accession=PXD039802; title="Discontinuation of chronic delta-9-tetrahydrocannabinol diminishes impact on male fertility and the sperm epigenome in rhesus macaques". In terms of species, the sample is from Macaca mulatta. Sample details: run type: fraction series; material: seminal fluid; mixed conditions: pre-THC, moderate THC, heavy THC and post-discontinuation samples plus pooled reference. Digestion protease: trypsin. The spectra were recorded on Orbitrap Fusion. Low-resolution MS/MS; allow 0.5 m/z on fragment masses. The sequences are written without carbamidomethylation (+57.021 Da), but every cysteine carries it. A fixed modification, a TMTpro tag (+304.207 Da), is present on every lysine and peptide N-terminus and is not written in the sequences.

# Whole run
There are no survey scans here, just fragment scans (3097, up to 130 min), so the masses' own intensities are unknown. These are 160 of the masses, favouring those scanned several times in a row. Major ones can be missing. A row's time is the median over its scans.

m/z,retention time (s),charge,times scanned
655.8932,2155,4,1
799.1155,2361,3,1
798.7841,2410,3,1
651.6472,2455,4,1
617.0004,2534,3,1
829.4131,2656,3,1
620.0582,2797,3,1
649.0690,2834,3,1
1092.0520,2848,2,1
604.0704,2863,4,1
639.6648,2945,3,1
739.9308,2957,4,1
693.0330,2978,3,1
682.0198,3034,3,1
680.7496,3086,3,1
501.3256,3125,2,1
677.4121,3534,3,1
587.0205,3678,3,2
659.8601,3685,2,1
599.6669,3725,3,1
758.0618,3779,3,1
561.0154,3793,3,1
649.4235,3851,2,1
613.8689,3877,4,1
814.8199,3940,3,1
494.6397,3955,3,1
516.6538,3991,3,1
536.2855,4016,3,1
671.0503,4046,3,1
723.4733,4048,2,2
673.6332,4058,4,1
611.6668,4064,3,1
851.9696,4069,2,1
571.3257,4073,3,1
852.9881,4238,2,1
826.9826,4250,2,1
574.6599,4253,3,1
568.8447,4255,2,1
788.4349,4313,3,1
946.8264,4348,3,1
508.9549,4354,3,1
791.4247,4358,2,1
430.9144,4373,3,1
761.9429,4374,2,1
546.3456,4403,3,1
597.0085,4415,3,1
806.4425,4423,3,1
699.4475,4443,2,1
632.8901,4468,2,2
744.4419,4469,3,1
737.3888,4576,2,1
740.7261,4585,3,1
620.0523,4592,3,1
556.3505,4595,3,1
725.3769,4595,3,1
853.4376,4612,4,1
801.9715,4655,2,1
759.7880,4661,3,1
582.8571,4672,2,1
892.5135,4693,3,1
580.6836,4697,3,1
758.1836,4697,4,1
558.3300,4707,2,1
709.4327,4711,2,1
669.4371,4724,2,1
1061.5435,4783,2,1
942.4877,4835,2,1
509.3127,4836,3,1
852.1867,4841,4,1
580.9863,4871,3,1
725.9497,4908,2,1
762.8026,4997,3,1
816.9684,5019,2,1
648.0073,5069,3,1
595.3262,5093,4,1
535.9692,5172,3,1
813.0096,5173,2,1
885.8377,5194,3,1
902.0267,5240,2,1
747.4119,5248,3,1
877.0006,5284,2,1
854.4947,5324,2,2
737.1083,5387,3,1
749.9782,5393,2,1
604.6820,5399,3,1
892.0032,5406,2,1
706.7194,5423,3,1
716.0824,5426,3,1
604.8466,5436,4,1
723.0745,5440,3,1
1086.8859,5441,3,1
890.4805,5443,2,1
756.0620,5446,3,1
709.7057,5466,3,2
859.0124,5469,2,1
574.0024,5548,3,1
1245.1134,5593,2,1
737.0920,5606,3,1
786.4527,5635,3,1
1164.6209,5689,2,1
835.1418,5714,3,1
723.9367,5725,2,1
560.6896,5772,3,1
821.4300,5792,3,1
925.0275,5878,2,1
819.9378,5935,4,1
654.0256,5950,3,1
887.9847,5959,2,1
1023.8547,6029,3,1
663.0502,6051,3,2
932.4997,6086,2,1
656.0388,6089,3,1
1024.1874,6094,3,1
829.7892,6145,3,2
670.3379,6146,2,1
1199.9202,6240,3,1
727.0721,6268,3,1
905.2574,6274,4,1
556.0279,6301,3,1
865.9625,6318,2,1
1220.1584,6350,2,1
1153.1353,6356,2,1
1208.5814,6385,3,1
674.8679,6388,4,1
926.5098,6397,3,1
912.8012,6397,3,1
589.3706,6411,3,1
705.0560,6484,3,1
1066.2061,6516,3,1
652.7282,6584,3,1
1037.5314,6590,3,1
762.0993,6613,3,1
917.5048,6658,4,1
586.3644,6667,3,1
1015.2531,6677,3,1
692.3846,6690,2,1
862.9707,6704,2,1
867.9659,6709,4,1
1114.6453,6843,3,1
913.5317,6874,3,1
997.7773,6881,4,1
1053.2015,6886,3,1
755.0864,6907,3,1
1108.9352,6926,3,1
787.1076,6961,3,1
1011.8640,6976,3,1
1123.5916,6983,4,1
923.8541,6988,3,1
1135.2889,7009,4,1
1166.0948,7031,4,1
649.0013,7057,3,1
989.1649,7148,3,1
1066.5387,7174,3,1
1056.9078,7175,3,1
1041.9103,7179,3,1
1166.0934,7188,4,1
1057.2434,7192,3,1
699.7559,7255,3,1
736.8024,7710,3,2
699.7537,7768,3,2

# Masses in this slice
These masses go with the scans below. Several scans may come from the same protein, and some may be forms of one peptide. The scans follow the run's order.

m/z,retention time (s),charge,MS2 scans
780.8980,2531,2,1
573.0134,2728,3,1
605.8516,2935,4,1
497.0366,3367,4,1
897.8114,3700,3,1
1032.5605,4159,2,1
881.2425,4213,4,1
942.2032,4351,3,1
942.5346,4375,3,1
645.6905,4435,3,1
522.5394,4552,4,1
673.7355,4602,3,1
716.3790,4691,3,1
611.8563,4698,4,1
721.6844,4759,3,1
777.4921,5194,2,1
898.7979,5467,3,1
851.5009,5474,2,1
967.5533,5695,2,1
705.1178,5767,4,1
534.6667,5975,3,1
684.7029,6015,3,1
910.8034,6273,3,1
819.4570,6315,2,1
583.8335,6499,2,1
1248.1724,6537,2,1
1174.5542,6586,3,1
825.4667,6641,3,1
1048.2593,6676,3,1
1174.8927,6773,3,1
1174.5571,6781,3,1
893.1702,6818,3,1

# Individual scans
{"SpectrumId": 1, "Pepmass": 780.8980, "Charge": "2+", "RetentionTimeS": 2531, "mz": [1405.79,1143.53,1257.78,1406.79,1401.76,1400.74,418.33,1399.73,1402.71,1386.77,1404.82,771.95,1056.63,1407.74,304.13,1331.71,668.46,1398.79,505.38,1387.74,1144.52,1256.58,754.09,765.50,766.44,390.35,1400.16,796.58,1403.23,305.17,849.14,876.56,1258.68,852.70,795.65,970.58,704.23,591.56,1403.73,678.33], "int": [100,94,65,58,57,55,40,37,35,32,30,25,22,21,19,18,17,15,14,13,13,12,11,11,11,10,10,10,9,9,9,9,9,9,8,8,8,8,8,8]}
Fragment annotation:
* 304.13 = y2
* 678.33 = y6
* 765.50 = y7
* 1056.63 = y9
* 1143.53 = y10
* 418.33 = b1
* 505.38 = b2
* 668.46 = b3
* 796.58 = b4
* 970.58 = b6
* 1257.78 = b9
* 1386.77 = b10
* 390.35 = a1
* 771.95 = precursor-18^2
* 1144.52 = y10 iso1
* 1258.68 = b9 iso1
* 1387.74 = b10 iso1
Candidate: ISYQSSSAEER
Certainty: very high
Next best: none found
From: Semenogelin-2 (SEMG2, Q95196)

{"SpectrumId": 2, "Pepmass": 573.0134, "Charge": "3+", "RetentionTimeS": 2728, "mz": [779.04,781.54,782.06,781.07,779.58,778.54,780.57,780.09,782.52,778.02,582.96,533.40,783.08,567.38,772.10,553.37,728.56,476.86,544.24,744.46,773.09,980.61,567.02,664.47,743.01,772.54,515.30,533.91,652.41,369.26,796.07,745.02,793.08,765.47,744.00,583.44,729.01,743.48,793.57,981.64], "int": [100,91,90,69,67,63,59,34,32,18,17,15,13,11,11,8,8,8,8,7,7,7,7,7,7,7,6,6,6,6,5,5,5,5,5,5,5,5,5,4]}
Fragment annotation:
* 553.37 = y4
* 652.41 = y5
* 765.47 = y6
* 980.61 = y8
* 369.26 = b1^2
* 476.86 = b3^2
* 533.40 = b4^2
* 582.96 = b5^2
* 664.47 = b6^2
* 728.56 = b7^2
* 772.10 = b8^2
* 567.38 = precursor-18^3
* 981.64 = y8 iso1
Candidate: KSQLVYQSR
Certainty: high
Next best: none found
From: Galectin-3-binding protein (LGALS3BP, A0A5F8ARF6)

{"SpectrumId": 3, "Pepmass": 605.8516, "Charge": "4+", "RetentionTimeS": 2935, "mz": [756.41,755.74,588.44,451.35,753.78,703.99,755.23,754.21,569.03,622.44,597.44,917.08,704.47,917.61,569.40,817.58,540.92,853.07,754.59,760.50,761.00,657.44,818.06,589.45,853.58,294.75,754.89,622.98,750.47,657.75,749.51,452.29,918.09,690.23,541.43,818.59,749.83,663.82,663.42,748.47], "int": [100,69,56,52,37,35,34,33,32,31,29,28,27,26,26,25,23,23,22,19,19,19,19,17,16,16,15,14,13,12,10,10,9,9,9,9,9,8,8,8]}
Fragment annotation:
* 451.35 = y1
* 588.44 = y2
* 294.75 = y2^2
* 540.92 = b4^2
* 622.44 = b5^2
* 703.99 = b6^2
* 760.50 = b7^2
* 817.58 = b8^2
* 853.07 = b9^2
* 917.08 = b10^2
* 452.29 = y1 iso1
Candidate: KSQQYYLNAQHK
Certainty: very high
Next best: none found
From: Semenogelin-2 (SEMG2, Q95196)

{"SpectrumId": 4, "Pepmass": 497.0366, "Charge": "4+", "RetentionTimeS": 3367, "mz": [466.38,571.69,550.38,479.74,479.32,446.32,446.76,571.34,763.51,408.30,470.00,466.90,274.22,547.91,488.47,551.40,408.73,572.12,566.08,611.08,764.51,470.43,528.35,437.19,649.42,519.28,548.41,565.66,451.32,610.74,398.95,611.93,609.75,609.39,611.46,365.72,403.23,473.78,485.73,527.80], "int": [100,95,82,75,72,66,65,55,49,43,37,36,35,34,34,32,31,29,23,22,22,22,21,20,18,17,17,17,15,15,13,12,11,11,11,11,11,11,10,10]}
Fragment annotation:
* 274.22 = y2
* 403.23 = y3
* 550.38 = y4
* 649.42 = y5
* 763.51 = y6
* 446.32 = y7^2
* 527.80 = y8^2
* 466.38 = b3^2
* 547.91 = b4^2
* 571.69 = b9^3
* 551.40 = y4 iso1
* 764.51 = y6 iso1
Candidate: KGHYQNVFEVR
Certainty: very high
Next best: none found
From: Semenogelin-2 (SEMG2, Q95196)

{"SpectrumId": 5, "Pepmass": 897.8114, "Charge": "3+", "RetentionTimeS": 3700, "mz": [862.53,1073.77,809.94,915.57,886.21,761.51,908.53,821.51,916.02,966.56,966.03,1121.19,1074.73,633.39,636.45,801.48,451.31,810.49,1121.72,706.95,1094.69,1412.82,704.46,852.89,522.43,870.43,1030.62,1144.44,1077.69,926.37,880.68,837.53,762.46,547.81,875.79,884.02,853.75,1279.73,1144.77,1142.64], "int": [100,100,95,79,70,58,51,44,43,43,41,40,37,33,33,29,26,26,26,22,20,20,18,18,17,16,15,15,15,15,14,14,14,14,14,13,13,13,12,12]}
Fragment annotation:
* 451.31 = y1
* 522.43 = y2
* 636.45 = y3
* 821.51 = y5
* 908.53 = y6
* 1094.69 = y7
* 547.81 = y7^2
* 1279.73 = y9
* 704.46 = y10^2
* 809.94 = y12^2
* 915.57 = y14^2
* 966.03 = y15^2
* 633.39 = b3
* 862.53 = b5
* 1073.77 = b7
* 1412.82 = b10
* 706.95 = b10^2
* 1121.19 = b18^2
* 761.51 = b4 or y11^2
* 1077.69 = y17-18^2 or y7-17
* 1074.73 = b7 iso1
Candidate: SQIQTPNPNQGQWSGQNAK
Certainty: very high
Next best: none found
From: Semenogelin-2 (SEMG2, Q95196)

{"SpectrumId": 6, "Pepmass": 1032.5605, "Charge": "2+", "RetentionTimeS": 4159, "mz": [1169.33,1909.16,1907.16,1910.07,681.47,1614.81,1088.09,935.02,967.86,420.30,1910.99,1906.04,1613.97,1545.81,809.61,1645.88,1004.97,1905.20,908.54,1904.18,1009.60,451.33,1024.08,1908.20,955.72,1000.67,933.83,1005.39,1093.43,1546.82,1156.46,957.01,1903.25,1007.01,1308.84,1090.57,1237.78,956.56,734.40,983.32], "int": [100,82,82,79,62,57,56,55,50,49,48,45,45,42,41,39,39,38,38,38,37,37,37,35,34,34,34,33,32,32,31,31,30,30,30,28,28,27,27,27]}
Fragment annotation:
* 451.33 = y1
* 681.47 = y3
* 809.61 = y4
* 956.56 = y5
* 1545.81 = y11
* 420.30 = b1
* 734.40 = b4
* 908.54 = b6
* 1613.97 = b12
* 1090.57 = b8-18
* 1237.78 = b9-18
* 1546.82 = y11 iso1
Candidate: DVSQSSLSFQTEK
Certainty: very high
Next best: none found
From: Semenogelin-2 (SEMG2, Q95196)

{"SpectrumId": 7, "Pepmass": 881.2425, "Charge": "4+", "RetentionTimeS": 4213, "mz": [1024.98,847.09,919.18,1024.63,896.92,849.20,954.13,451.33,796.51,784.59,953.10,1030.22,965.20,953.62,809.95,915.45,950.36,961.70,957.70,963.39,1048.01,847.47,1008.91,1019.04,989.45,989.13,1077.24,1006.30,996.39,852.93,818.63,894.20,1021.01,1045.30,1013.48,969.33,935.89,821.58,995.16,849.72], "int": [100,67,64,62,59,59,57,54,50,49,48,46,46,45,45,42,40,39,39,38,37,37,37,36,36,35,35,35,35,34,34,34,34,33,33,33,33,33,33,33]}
Relative to scan 5, this peptide measures about 830.53 Da heavier. Shared peaks include that scan's y1, y5, y12^2 and y14^2.
Fragment annotation:
* 451.33 = y1
* 821.58 = y5
* 809.95 = y12^2
* 915.45 = y14^2
* 1030.22 = y16^2
* 796.51 = b9^2
* 847.09 = b10^2
Candidate: LVEGKSQIQTPNPNQGQWSGQNAK
Certainty: low
Next best: none found
From: Semenogelin-2 (SEMG2, Q95196), if the peptide is right

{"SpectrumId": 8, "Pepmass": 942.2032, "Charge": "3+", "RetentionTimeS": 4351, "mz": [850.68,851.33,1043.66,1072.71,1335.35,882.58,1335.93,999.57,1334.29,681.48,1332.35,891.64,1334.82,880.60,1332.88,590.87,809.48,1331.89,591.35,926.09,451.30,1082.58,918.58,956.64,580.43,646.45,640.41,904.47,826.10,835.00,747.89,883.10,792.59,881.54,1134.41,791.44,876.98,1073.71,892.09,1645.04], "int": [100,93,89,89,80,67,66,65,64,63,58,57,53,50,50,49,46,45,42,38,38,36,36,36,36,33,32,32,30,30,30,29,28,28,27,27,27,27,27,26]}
Compared with scan 6, the neutral mass is about 760.48 Da heavier. Recurring here: scan 6's y1, y3, y4 and y5.
Fragment annotation:
* 451.30 = y1
* 580.43 = y2
* 681.48 = y3
* 809.48 = y4
* 956.64 = y5
* 1043.66 = y6
* 1645.04 = y12
* 880.60 = y13^2
* 590.87 = b5^2
* 640.41 = b6^2
* 747.89 = b8^2
* 835.00 = b10^2
* 891.64 = b11^2
* 1072.71 = b14^2
* 792.59 = y4-17
* 826.10 = b10-18^2
* 882.58 = b11-18^2
* 926.09 = b12-18^2
* 999.57 = b13-18^2
* 791.44 = b9^2 or y4-18
Candidate: SIQKDVSQSSLSFQTEK
Certainty: very high
Next best: none found
From: Semenogelin-2 (SEMG2, Q95196)

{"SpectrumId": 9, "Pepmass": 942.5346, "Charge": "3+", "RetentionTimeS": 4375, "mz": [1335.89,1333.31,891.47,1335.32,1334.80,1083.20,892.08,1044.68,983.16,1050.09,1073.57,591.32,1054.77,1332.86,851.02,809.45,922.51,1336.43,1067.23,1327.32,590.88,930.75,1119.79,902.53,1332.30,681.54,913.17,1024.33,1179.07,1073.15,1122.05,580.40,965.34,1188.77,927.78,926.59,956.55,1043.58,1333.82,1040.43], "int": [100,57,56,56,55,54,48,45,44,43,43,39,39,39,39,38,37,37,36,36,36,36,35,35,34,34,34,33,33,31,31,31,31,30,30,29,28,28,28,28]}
Fragment annotation:
* 580.40 = y2
* 681.54 = y3
* 809.45 = y4
* 956.55 = y5
* 1043.58 = y6
* 590.88 = b5^2
* 891.47 = b11^2
Candidate: SIQKDVSQSSLSFQTEK picked at isotope +1
Certainty: low
Next best: SIQKDVSQ(deam)SSLSFQTEK [very low]; SIQ(deam)KDVSQSSLSFQTEK [very low]
From: Semenogelin-2 (SEMG2, Q95196), if the peptide is right

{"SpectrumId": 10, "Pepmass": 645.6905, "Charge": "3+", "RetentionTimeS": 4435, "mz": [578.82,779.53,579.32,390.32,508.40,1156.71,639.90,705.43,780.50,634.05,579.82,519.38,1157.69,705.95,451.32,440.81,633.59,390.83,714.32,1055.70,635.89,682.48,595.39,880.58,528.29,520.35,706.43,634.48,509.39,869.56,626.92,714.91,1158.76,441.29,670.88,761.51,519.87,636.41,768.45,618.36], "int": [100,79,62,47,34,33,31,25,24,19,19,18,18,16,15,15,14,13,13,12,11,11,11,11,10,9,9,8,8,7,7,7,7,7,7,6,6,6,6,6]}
Fragment annotation:
* 451.32 = y1
* 508.40 = y2
* 595.39 = y3
* 682.48 = y4
* 779.53 = y5
* 390.32 = y5^2
* 880.58 = y6
* 440.81 = y6^2
* 768.45 = b5
* 869.56 = b6
* 1055.70 = b7
* 528.29 = b7^2
* 1156.71 = b8
* 578.82 = b8^2
* 670.88 = b10^2
* 714.32 = b11^2
* 761.51 = y5-18
* 519.38 = b7-18^2
* 618.36 = b9-18^2
* 705.43 = b11-18^2
* 639.90 = precursor-18^3
* 509.39 = y2 iso1
* 780.50 = y5 iso1
* 1157.69 = b8 iso1
Candidate: SGATFTWTPSSGK
Certainty: very high
Next best: none found
From: Ig-like domain-containing protein (H9H2V9)

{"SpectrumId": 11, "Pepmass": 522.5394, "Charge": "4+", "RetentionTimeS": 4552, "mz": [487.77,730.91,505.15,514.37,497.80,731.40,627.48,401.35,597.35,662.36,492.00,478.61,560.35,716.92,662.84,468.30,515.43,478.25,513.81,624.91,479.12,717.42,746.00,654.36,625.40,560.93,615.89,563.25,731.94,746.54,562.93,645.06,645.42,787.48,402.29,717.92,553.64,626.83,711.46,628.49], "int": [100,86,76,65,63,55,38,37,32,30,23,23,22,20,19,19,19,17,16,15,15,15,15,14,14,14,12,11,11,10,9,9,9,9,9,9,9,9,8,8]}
Fragment annotation:
* 401.35 = y3
* 514.37 = y4
* 627.48 = y5
* 492.00 = y8^2
* 560.35 = y9^2
* 624.91 = y10^2
* 717.42 = y12^2
* 746.00 = y13^2
* 497.80 = y13^3
* 468.30 = b1
* 597.35 = b2
* 654.36 = b3
* 711.46 = b4
* 626.83 = b8^2
* 662.36 = b9^2
* 730.91 = b10^2
* 487.77 = b10^3
* 787.48 = b11^2
* 402.29 = y3 iso1
* 515.43 = y4 iso1
* 628.49 = y5 iso1
Candidate: YEGGQEHFAHLLILR
Certainty: very high
Next best: none found
From: Alpha-1-acid glycoprotein (ORM1, F7H7G9)

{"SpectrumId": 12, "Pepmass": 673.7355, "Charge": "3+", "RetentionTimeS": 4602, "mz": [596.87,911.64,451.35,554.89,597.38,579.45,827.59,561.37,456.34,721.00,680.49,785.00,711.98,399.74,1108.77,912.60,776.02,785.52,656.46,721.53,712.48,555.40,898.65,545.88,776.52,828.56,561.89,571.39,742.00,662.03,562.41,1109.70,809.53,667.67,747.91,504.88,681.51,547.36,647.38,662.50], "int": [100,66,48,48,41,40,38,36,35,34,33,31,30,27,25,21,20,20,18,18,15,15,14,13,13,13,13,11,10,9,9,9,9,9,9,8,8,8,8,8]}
Fragment annotation:
* 451.35 = y1
* 579.45 = y2
* 680.49 = y3
* 827.59 = y4
* 898.65 = y5
* 1108.77 = y7
* 554.89 = y7^2
* 647.38 = y9^2
* 399.74 = b5^2
* 911.64 = b6
* 456.34 = b6^2
* 504.88 = b7^2
* 561.37 = b8^2
* 596.87 = b9^2
* 721.00 = b11^2
* 785.00 = b12^2
* 662.50 = y3-18
* 809.53 = y4-18
* 545.88 = y7-18^2
* 776.02 = b12-18^2
* 681.51 = y3 iso1
* 828.56 = y4 iso1
* 912.60 = b6 iso1
* 1109.70 = y7 iso1
Candidate: VGHEALPLAFTQK
Certainty: very high
Next best: none found
From: Ig-like domain-containing protein (H9H2V9)

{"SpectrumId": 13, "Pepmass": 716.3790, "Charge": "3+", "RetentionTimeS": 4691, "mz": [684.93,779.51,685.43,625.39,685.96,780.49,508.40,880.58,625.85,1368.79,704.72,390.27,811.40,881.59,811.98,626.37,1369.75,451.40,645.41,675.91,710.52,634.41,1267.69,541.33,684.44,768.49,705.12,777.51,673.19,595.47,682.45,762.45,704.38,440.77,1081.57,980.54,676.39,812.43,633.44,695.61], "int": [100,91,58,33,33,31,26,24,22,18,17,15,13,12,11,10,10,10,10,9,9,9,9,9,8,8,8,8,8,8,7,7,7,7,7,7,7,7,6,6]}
Compared with scan 10, the neutral mass is about 212.07 Da heavier. The peaks in common include scan 10's y1, y2, y3, y4, y5, y5^2, y6 and y6^2. Moved by the same mass, divided by the ion's charge: scan 10's b5 to 980.54 (b7 here), b6 to 1081.57 (b8 here), b7 to 1267.69 (b9 here), b7^2 to 634.41 (b9^2 here), b8 to 1368.79 (b10 here).
Fragment annotation:
* 451.40 = y1
* 508.40 = y2
* 595.47 = y3
* 682.45 = y4
* 779.51 = y5
* 390.27 = y5^2
* 880.58 = y6
* 440.77 = y6^2
* 980.54 = b7
* 1081.57 = b8
* 541.33 = b8^2
* 1267.69 = b9
* 634.41 = b9^2
* 1368.79 = b10
* 684.93 = b10^2
* 762.45 = y5-17
* 625.39 = b9-18^2
* 675.91 = b10-18^2
* 811.40 = b13-18^2
* 633.44 = a4
* 704.38 = a5
* 710.52 = precursor-18^3
* 780.49 = y5 iso1
* 881.59 = y6 iso1
* 1369.75 = b10 iso1
Candidate: DPSGATFTWTPSSGK
Certainty: very high
Next best: none found
From: Ig-like domain-containing protein (H9H2V9)

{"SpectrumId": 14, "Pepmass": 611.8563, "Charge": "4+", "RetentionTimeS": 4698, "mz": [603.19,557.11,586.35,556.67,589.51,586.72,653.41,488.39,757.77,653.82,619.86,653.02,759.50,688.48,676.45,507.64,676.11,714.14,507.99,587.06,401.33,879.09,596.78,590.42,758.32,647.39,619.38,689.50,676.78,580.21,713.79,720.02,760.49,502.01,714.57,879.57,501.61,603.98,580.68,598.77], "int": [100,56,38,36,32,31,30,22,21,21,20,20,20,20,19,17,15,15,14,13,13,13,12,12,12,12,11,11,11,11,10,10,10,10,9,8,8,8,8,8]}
Fragment annotation:
* 401.33 = y3
* 488.39 = y4
* 589.51 = y5
* 688.48 = y6
* 759.50 = y7
* 879.09 = b11^2
* 590.42 = y5 iso1
* 689.50 = y6 iso1
* 760.49 = y7 iso1
Candidate: KEPSQGTTTFAVTSILR
Certainty: high
Next best: none found
From: Ig-like domain-containing protein (H9H2V9)

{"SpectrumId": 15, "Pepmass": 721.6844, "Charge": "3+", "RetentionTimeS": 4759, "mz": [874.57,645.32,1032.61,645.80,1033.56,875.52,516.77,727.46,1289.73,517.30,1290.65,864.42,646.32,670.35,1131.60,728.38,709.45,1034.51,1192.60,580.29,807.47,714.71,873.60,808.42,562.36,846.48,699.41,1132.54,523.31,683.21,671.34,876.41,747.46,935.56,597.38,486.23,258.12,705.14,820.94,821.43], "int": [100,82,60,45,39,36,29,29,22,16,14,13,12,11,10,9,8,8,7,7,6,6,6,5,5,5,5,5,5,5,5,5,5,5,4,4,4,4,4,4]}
Fragment annotation:
* 523.31 = y4
* 670.35 = y5
* 807.47 = y6
* 864.42 = y7
* 935.56 = y8
* 1032.61 = y9
* 516.77 = y9^2
* 1192.60 = y10
* 1289.73 = y11
* 645.32 = y11^2
* 580.29 = b3
* 727.46 = b4
* 874.57 = b5
* 1131.60 = b7
* 747.46 = b11^2
* 820.94 = b12^2
* 562.36 = b3-18
* 709.45 = b4-18
* 699.41 = a4
* 671.34 = y5 iso1
* 728.38 = b4 iso1
* 875.52 = b5 iso1
* 1033.56 = y9 iso1
* 1132.54 = b7 iso1
* 1290.65 = y11 iso1
Candidate: STSFFPCPAGHFNSFR
Certainty: very high
Next best: none found
From: Galectin-3-binding protein (LGALS3BP, A0A5F8ARF6)

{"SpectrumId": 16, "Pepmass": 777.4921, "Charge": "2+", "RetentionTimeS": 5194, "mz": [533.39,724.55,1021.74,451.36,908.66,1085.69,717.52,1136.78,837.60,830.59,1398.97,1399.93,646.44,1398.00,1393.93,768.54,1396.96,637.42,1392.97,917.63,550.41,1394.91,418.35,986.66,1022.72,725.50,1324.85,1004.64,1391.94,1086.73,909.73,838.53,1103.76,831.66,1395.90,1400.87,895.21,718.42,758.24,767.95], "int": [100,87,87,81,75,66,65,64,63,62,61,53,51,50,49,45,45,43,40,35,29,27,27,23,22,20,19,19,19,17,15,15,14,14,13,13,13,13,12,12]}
Fragment annotation:
* 451.36 = y1
* 550.41 = y2
* 637.42 = y3
* 724.55 = y4
* 837.60 = y5
* 908.66 = y6
* 1021.74 = y7
* 1136.78 = y8
* 418.35 = b1
* 533.39 = b2
* 646.44 = b3
* 717.52 = b4
* 830.59 = b5
* 917.63 = b6
* 1004.64 = b7
* 1103.76 = b8
* 986.66 = b7-18
* 1085.69 = b8-18
* 768.54 = precursor-18^2
* 718.42 = b4 iso1
* 725.50 = y4 iso1
* 831.66 = b5 iso1
* 838.53 = y5 iso1
* 909.73 = y6 iso1
* 1022.72 = y7 iso1
* 1086.73 = b8-18 iso1
Candidate: IDIALSSVK
Certainty: very high
Next best: none found
From: Galectin-3-binding protein (LGALS3BP, A0A5F8ARF6)

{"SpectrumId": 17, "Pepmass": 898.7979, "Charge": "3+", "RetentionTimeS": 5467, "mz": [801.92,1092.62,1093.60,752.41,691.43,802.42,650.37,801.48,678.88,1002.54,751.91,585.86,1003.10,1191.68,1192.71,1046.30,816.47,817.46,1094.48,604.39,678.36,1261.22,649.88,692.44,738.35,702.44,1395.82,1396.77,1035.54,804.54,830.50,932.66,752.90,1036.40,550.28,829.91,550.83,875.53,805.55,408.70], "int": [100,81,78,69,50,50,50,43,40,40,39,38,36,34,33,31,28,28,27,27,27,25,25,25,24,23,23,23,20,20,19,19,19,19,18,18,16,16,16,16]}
Fragment annotation:
* 604.39 = y5
* 691.43 = y6
* 804.54 = y7
* 875.53 = y8
* 1035.54 = y9
* 1092.62 = y10
* 1191.68 = y11
* 1395.82 = y13
* 702.44 = b3
* 816.47 = b4
* 408.70 = b4^2
* 550.28 = b7^2
* 585.86 = b8^2
* 650.37 = b9^2
* 678.88 = b10^2
* 752.41 = b11^2
* 801.92 = b12^2
* 830.50 = b13^2
* 1002.54 = b16^2
* 1046.30 = b17^2
* 692.44 = y6 iso1
* 1396.77 = y13 iso1
Candidate: FLHNPDAAQ(deam)GFVGCALSSTIQR
Certainty: moderate
Next best: FLHNPDAAQGFVGCALSSTIQR picked at isotope +1 [very low]; FLHN(deam)PDAAQGFVGCALSSTIQR [very low]
From: Methanethiol oxidase (SELENBP1, I2CVY8)

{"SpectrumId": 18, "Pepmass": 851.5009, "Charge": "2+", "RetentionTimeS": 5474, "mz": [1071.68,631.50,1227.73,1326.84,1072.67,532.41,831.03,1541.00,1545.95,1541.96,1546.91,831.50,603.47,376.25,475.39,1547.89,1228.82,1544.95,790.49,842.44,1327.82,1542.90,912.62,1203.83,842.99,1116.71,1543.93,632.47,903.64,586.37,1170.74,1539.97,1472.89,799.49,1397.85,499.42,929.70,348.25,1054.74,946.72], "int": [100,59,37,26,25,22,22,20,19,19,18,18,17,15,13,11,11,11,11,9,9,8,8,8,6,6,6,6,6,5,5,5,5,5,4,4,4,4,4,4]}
Fragment annotation:
* 499.42 = y4
* 586.37 = y5
* 790.49 = y7
* 903.64 = y8
* 1071.68 = y10
* 1170.74 = y11
* 1227.73 = y12
* 1326.84 = y13
* 376.25 = b1
* 475.39 = b2
* 532.41 = b3
* 631.50 = b4
* 799.49 = b6
* 912.62 = b7
* 1116.71 = b9
* 1203.83 = b10
* 1054.74 = y10-17
* 348.25 = a1
* 603.47 = a4
* 842.44 = precursor-18^2
* 632.47 = b4 iso1
* 1072.67 = y10 iso1
* 1228.82 = y12 iso1
* 1327.82 = y13 iso1
Candidate: AVGVPALGFSPLNR
Certainty: very high
Next best: none found
From: Aminoacylase-1 (LOC100425407, A0A1D5RL40)

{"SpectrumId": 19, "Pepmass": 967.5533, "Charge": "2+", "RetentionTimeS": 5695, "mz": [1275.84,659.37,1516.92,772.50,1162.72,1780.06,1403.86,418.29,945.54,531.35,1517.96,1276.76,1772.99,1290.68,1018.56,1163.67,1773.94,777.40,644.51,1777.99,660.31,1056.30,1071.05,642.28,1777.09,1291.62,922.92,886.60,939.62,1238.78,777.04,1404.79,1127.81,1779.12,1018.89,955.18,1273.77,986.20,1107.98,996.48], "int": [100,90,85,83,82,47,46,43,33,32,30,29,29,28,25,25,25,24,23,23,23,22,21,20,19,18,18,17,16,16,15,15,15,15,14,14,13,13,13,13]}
Fragment annotation:
* 659.37 = y6
* 772.50 = y7
* 1290.68 = y11
* 1403.86 = y12
* 1516.92 = y13
* 418.29 = b1
* 531.35 = b2
* 644.51 = b3
* 886.60 = b5
* 1275.84 = b8
* 642.28 = y6-17
* 1162.72 = y10 or b7
* 660.31 = y6 iso1
* 1276.76 = b8 iso1
* 1291.62 = y11 iso1
* 1404.79 = y12 iso1
* 1517.96 = y13 iso1
Candidate: IIIQNFEIPTTANR
Certainty: very high
Next best: none found
From: Prolactin-inducible protein homolog (PIP, A0A5F7ZLR3)

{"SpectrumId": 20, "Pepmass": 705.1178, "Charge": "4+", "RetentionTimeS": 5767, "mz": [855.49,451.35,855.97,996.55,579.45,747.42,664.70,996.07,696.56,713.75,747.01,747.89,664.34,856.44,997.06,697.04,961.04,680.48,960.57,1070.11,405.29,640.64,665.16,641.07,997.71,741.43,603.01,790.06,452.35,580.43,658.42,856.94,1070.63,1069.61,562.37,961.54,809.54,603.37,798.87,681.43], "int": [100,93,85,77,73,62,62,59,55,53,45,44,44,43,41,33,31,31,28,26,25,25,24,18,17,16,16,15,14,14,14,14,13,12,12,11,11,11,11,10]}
Against scan 12, the neutral mass is about 798.26 Da heavier. The peaks in common include that scan's y1, y2 and y3. Moved by the same mass, divided by the ion's charge: scan 12's b5^2 to 798.87 (b12^2 here), b6^2 to 855.49 (b13^2 here), b8^2 to 960.57 (b15^2 here), b9^2 to 996.07 (b16^2 here).
Fragment annotation:
* 451.35 = y1
* 579.45 = y2
* 680.48 = y3
* 798.87 = b12^2
* 855.49 = b13^2
* 960.57 = b15^2
* 996.07 = b16^2
* 1069.61 = b17^2
* 562.37 = y2-17
* 809.54 = y4-18
* 790.06 = b12-18^2
* 452.35 = y1 iso1
* 580.43 = y2 iso1
* 681.43 = y3 iso1
Candidate: GDTFSCMVGHEALPLAFTQK
Certainty: high
Next best: none found
From: Ig-like domain-containing protein (H9H2V9)

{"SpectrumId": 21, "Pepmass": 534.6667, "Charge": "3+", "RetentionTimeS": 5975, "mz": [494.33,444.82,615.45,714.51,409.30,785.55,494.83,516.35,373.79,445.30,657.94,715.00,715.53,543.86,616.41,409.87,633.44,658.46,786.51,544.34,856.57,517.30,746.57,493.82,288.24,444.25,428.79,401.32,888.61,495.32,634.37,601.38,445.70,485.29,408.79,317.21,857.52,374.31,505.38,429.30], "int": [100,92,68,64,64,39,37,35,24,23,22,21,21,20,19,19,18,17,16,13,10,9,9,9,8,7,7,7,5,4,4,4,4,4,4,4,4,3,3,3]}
Fragment annotation:
* 288.24 = y2
* 401.32 = y3
* 516.35 = y4
* 615.45 = y5
* 785.55 = y7
* 856.57 = y8
* 428.79 = y8^2
* 505.38 = b2
* 633.44 = b3
* 746.57 = b4
* 373.79 = b4^2
* 409.30 = b5^2
* 888.61 = b6
* 444.82 = b6^2
* 494.33 = b7^2
* 543.86 = b8^2
* 601.38 = b9^2
* 657.94 = b10^2
* 714.51 = y6 or b11^2
* 517.30 = y4 iso1
* 634.37 = b3 iso1
* 786.51 = y7 iso1
* 857.52 = y8 iso1
Candidate: TVQIAAVVDIIR
Certainty: very high
Next best: none found
From: Prolactin-inducible protein homolog (PIP, A0A5F7ZLR3)

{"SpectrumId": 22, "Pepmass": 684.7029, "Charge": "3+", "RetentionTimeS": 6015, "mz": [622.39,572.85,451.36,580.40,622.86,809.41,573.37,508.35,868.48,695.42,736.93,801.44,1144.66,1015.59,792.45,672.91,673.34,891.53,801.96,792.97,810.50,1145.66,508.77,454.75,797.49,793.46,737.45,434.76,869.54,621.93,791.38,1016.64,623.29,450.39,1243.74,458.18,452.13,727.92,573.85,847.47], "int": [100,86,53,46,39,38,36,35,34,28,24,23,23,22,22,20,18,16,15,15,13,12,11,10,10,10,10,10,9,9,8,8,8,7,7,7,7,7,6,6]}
Fragment annotation:
* 451.36 = y1
* 580.40 = y2
* 695.42 = y3
* 809.41 = y4
* 454.75 = y5^2
* 797.49 = b4
* 868.48 = b5
* 434.76 = b5^2
* 1015.59 = b6
* 508.35 = b6^2
* 1144.66 = b7
* 572.85 = b7^2
* 1243.74 = b8
* 622.39 = b8^2
* 736.93 = b10^2
* 801.44 = b11^2
* 791.38 = y4-18
* 891.53 = y5-17
* 727.92 = b10-18^2
* 792.45 = y4-17 or b11-18^2
* 810.50 = y4 iso1
* 869.54 = b5 iso1
* 1016.64 = b6 iso1
* 1145.66 = b7 iso1
Candidate: TFMLAFEVNDEK
Certainty: very high
Next best: none found
From: Alpha-1-acid glycoprotein (ORM1, F7H7G9)

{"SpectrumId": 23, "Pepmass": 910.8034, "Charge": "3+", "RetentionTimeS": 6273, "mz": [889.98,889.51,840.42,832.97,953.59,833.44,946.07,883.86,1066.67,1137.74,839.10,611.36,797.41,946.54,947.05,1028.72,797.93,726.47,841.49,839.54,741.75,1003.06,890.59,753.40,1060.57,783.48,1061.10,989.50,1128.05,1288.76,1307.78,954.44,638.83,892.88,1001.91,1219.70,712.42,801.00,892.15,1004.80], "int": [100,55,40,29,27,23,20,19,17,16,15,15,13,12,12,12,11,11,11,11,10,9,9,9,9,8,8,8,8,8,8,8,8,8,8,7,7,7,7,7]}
Fragment annotation:
* 611.36 = y2
* 726.47 = y3
* 840.42 = y4
* 1066.67 = y6
* 1137.74 = y7
* 1307.78 = y9
* 989.50 = y15^2
* 753.40 = b3
* 1219.70 = b7
* 638.83 = b8^2
* 712.42 = b9^2
* 797.41 = b11^2
* 832.97 = b12^2
* 946.07 = b14^2
* 1003.06 = b15^2
* 1060.57 = b16^2
* 889.51 = y13^2 or b13^2
* 953.59 = y5 or b5
* 841.49 = y4 iso1
Candidate: WM(ox)DLSEHGFGLALLNDCK
Certainty: very high
Next best: none found
From: Alpha-mannosidase 2C1 (MAN2C1, I0FGW0)

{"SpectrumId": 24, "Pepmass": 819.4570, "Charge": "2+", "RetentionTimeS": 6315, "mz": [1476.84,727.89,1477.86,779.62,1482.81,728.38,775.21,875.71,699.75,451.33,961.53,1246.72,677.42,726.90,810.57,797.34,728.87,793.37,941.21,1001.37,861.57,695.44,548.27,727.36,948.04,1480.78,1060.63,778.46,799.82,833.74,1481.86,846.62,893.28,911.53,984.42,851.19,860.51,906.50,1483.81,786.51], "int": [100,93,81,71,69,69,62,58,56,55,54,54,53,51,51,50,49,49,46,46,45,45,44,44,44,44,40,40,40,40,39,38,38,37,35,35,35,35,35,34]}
Fragment annotation:
* 548.27 = y4
* 860.51 = y7
* 961.53 = y8
* 1060.63 = y9
* 1246.72 = y10
* 677.42 = b3
* 778.46 = b4
* 810.57 = precursor-18^2
Candidate: SWVTALQLMER
Certainty: high
Next best: none found
From: Alpha-mannosidase 2C1 (MAN2C1, I0FGW0)

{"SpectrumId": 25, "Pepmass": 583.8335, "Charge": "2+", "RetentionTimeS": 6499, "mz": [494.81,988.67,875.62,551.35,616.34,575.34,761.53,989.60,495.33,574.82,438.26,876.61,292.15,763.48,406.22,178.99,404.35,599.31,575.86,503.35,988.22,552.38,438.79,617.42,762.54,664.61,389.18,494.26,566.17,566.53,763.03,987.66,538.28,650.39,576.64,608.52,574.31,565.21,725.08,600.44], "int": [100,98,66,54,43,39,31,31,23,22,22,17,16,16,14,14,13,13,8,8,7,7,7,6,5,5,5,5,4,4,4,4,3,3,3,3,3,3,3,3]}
Fragment annotation:
* 178.99 = y1
* 292.15 = y2
* 406.22 = y3
* 616.34 = y5
* 763.48 = y6
* 404.35 = b1
* 551.35 = b2
* 761.53 = b4
* 875.62 = b5
* 988.67 = b6
* 389.18 = y3-17
* 599.31 = y5-17
* 574.82 = precursor-18^2
* 552.38 = b2 iso1
* 600.44 = y5-17 iso1
* 617.42 = y5 iso1
* 762.54 = b4 iso1
* 876.61 = b5 iso1
* 989.60 = b6 iso1
Candidate: VFPLNLC
Certainty: very high
Next best: none found
From: Ig-like domain-containing protein (H9H2V9)

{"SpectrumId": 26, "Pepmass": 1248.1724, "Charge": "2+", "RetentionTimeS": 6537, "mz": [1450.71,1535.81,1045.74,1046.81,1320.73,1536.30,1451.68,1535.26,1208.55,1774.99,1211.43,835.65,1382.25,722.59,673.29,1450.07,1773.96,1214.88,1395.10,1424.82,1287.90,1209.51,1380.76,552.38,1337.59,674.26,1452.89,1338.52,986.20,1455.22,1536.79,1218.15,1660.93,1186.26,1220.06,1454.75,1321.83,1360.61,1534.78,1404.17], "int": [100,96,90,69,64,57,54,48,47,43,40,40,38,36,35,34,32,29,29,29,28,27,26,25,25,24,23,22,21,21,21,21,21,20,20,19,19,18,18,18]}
Fragment annotation:
* 552.38 = y2
* 722.59 = y4
* 835.65 = y5
* 1045.74 = y7
* 1287.90 = y9
* 986.20 = y15^2
* 1208.55 = b8
* 1337.59 = b9
* 1450.71 = b10
* 1660.93 = b12
* 1773.96 = b13
* 1046.81 = y7 iso1
* 1209.51 = b8 iso1
* 1338.52 = b9 iso1
* 1451.68 = b10 iso1
* 1774.99 = b13 iso1
Candidate: YGFSCSSDELPILGLTK
Certainty: high
Next best: none found
From: Galectin-3-binding protein (LGALS3BP, A0A5F8ARF6)

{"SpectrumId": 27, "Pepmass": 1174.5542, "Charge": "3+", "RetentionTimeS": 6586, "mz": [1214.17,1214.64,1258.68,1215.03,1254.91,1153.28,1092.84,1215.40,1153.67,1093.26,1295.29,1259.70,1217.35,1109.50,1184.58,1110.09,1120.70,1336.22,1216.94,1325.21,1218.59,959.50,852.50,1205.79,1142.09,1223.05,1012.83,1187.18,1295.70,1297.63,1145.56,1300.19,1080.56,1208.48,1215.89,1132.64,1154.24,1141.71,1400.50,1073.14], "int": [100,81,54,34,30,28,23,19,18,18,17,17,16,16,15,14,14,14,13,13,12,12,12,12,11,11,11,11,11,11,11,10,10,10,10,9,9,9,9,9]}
Fragment annotation:
* 1184.58 = y10
* 1297.63 = y11
* 1132.64 = y20^2
* 1145.56 = b6
* 1258.68 = b7
* 959.50 = y8 or b5
* 1259.70 = b7 iso1
Candidate: MCSEFWLPDTFGYSAQLPQIM(ox)HGCGIR
Certainty: low
Next best: none found
From: Alpha-mannosidase 2C1 (MAN2C1, I0FGW0), if the peptide is right

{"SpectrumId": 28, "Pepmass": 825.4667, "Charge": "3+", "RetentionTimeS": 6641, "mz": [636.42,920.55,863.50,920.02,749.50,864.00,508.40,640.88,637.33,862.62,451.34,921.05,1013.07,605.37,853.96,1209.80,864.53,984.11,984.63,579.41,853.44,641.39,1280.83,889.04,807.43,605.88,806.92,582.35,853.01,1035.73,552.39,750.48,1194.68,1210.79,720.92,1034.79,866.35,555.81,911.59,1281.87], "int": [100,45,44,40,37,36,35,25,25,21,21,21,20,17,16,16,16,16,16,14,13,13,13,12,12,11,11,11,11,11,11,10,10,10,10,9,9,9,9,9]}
Fragment annotation:
* 451.34 = y1
* 508.40 = y2
* 579.41 = y3
* 636.42 = y4
* 749.50 = y5
* 862.62 = y6
* 1034.79 = y8
* 1194.68 = y9
* 1209.80 = b8
* 1280.83 = b9
* 640.88 = b9^2
* 720.92 = b10^2
* 806.92 = b12^2
* 863.50 = b13^2
* 920.02 = b14^2
* 984.11 = b16^2
* 637.33 = y4 iso1
* 750.48 = y5 iso1
* 1210.79 = b8 iso1
* 1281.87 = b9 iso1
Candidate: SLTLYVEVACN(deam)GLLGAGK
Certainty: high
Next best: none found
From: Alpha-mannosidase 2C1 (MAN2C1, I0FGW0)

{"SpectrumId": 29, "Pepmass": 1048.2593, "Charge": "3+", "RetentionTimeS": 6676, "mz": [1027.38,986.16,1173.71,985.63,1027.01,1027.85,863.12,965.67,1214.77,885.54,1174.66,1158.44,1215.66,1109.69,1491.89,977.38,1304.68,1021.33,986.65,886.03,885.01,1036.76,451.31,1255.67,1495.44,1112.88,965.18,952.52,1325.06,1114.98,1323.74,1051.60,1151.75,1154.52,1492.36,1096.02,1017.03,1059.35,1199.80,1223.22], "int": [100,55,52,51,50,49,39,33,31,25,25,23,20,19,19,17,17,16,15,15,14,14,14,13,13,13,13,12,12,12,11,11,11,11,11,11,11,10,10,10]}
Fragment annotation:
* 451.31 = y1
* 1173.71 = y7
* 965.18 = y11^2
* 1096.02 = y13^2
* 952.52 = b5
* 1051.60 = b6
* 1214.77 = b7
* 985.63 = b11^2
* 1151.75 = y14-18^2
* 1174.66 = y7 iso1
* 1215.66 = b7 iso1
Candidate: FLEEEVYPLLKPYESVM(ox)K
Certainty: high
Next best: none found
From: Adenylosuccinate lyase (ADSL, H9Z5Q5)

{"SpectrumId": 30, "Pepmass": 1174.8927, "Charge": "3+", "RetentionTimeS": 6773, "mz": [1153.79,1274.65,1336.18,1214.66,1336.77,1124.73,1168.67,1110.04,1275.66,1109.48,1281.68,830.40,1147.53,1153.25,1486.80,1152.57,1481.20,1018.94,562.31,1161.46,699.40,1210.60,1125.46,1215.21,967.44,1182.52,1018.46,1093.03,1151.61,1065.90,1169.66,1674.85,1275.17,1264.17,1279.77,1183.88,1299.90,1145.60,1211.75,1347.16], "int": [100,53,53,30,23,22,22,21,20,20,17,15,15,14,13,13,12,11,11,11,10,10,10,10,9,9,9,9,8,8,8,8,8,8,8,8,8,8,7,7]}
Fragment annotation:
* 562.31 = y5
* 830.40 = y7
* 1168.67 = y10
* 1281.68 = y11
* 1018.94 = y18^2
* 1124.73 = y20^2
* 1161.46 = b6
* 1274.65 = b7
* 1486.80 = b9
* 1151.61 = y10-17
* 699.40 = y6 or b3
* 1169.66 = y10 iso1
Candidate: M(ox)CSEFWLPDTFGYSAQLPQIMHGCGIR picked at isotope +1
Certainty: moderate
Next best: M(ox)CSEFWLPDTFGYSAQ(deam)LPQIMHGCGIR [very low]
Deamidation and a 13C precursor both add about 1 Da.
From: Alpha-mannosidase 2C1 (MAN2C1, I0FGW0)

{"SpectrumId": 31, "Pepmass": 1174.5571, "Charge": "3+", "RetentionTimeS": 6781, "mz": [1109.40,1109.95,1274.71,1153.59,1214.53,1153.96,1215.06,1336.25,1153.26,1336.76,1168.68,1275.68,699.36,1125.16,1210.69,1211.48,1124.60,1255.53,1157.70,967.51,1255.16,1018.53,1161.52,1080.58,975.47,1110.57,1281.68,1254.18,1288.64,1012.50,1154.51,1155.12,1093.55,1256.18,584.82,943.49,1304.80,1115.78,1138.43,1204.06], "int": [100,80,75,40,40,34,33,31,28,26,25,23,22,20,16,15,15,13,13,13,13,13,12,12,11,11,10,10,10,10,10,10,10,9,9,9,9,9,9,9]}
Fragment annotation:
* 943.49 = y8
* 584.82 = y10^2
* 1281.68 = y11
* 1018.53 = y18^2
* 1124.60 = y20^2
* 975.47 = b5
* 1161.52 = b6
* 1012.50 = b14-18^2
* 699.36 = y6 or b3
Candidate: M(ox)CSEFWLPDTFGYSAQLPQIMHGCGIR
Certainty: high
Next best: none found
From: Alpha-mannosidase 2C1 (MAN2C1, I0FGW0)

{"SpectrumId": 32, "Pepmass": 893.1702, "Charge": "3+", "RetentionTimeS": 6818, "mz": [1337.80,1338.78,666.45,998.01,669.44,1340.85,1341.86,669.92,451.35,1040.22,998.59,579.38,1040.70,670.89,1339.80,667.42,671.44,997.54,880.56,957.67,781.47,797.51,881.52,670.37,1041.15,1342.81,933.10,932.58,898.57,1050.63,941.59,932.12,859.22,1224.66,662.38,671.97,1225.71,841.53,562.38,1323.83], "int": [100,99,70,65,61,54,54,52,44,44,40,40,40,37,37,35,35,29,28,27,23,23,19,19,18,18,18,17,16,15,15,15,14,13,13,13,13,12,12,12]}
Fragment annotation:
* 451.35 = y1
* 579.38 = y2
* 666.45 = y3
* 797.51 = y4
* 898.57 = y5
* 997.54 = y6
* 1340.85 = y9
* 998.59 = y15^2
* 781.47 = b4
* 880.56 = b5
* 1224.66 = b8
* 1337.80 = b9
* 669.44 = b9^2
* 562.38 = y2-17
* 932.12 = b14-18^2
* 667.42 = y3 iso1
* 1338.78 = b9 iso1
* 1341.86 = y9 iso1
Candidate: DVYVVTDQIPVFVTMSQK
Certainty: very high
Next best: none found
From: Transmembrane glycoprotein NMB (EGK_13856, G7MLP1)

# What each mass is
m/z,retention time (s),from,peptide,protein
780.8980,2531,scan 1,ISYQSSSAEER,SEMG2
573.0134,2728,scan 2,KSQLVYQSR,LGALS3BP
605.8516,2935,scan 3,KSQQYYLNAQHK,SEMG2
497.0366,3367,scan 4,KGHYQNVFEVR,SEMG2
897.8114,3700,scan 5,SQIQTPNPNQGQWSGQNAK,SEMG2
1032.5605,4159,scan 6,DVSQSSLSFQTEK,SEMG2
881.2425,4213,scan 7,LVEGKSQIQTPNPNQGQWSGQNAK (uncertain),"SEMG2, if the peptide is right"
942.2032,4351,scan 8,SIQKDVSQSSLSFQTEK,SEMG2
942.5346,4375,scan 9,SIQKDVSQSSLSFQTEK picked at isotope +1 (uncertain),"SEMG2, if the peptide is right"
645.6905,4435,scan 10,SGATFTWTPSSGK,Ig-like domain-containing protein (H9H2V9)
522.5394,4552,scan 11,YEGGQEHFAHLLILR,ORM1
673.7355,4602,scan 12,VGHEALPLAFTQK,Ig-like domain-containing protein (H9H2V9)
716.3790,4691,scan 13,DPSGATFTWTPSSGK,Ig-like domain-containing protein (H9H2V9)
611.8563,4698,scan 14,KEPSQGTTTFAVTSILR,Ig-like domain-containing protein (H9H2V9)
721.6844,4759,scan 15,STSFFPCPAGHFNSFR,LGALS3BP
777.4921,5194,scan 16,IDIALSSVK,LGALS3BP
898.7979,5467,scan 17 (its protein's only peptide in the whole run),FLHNPDAAQ(deam)GFVGCALSSTIQR (modification uncertain),SELENBP1 (rests on one peptide)
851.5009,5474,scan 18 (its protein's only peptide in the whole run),AVGVPALGFSPLNR,Aminoacylase-1 (A0A1D5RL40) (rests on one peptide)
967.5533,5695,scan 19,IIIQNFEIPTTANR,PIP
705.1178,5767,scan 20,GDTFSCMVGHEALPLAFTQK,Ig-like domain-containing protein (H9H2V9)
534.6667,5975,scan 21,TVQIAAVVDIIR,PIP
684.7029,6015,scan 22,TFMLAFEVNDEK,ORM1
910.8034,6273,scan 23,WM(ox)DLSEHGFGLALLNDCK,MAN2C1
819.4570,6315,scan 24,SWVTALQLMER,MAN2C1
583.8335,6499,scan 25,VFPLNLC,Ig-like domain-containing protein (H9H2V9)
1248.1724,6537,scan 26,YGFSCSSDELPILGLTK,LGALS3BP
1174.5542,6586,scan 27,MCSEFWLPDTFGYSAQLPQIM(ox)HGCGIR (uncertain),"MAN2C1, if the peptide is right"
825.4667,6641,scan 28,SLTLYVEVACN(deam)GLLGAGK,MAN2C1
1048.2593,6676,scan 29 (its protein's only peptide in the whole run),FLEEEVYPLLKPYESVM(ox)K,ADSL (rests on one peptide)
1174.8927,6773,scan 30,M(ox)CSEFWLPDTFGYSAQLPQIMHGCGIR picked at isotope +1 (uncertain),MAN2C1
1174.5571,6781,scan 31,M(ox)CSEFWLPDTFGYSAQLPQIMHGCGIR,MAN2C1
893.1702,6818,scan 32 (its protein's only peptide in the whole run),DVYVVTDQIPVFVTMSQK,Transmembrane glycoprotein NMB (G7MLP1) (rests on one peptide)

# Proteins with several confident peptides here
- Scans 1, 3, 4, 5, 6 and 8: 6 peptides of Semenogelin-2 (SEMG2, Q95196). These scans cover residues 81-92, 221-231, 350-360, 608-624 and 630-648 of its 706 residues. Scans 7 and 9 may belong here too.
- Scans 2, 15, 16 and 26: 4 peptides of Galectin-3-binding protein (LGALS3BP, A0A5F8ARF6). These scans cover residues 244-252, 454-462, 518-534 and 581-596 of its 611 residues.
- Scans 10, 12, 13, 14, 20 and 25: 6 peptides of Ig-like domain-containing protein (H9H2V9). These scans cover residues 19-25, 154-168, 283-299 and 308-327 of its 404 residues.
- Scans 11 and 22: 2 peptides of Alpha-1-acid glycoprotein (ORM1, F7H7G9). These scans cover residues 109-123 and 127-138 of its 205 residues.
- Scans 19 and 21: 2 peptides of Prolactin-inducible protein homolog (PIP, A0A5F7ZLR3). These scans cover residues 35-48 and 107-118 of its 145 residues.
- Scans 23, 24, 28, 30 and 31: 4 peptides of Alpha-mannosidase 2C1 (MAN2C1, I0FGW0). These scans cover residues 141-158, 279-289, 364-390 and 855-872 of its 1040 residues. Scan 27 may belong here too.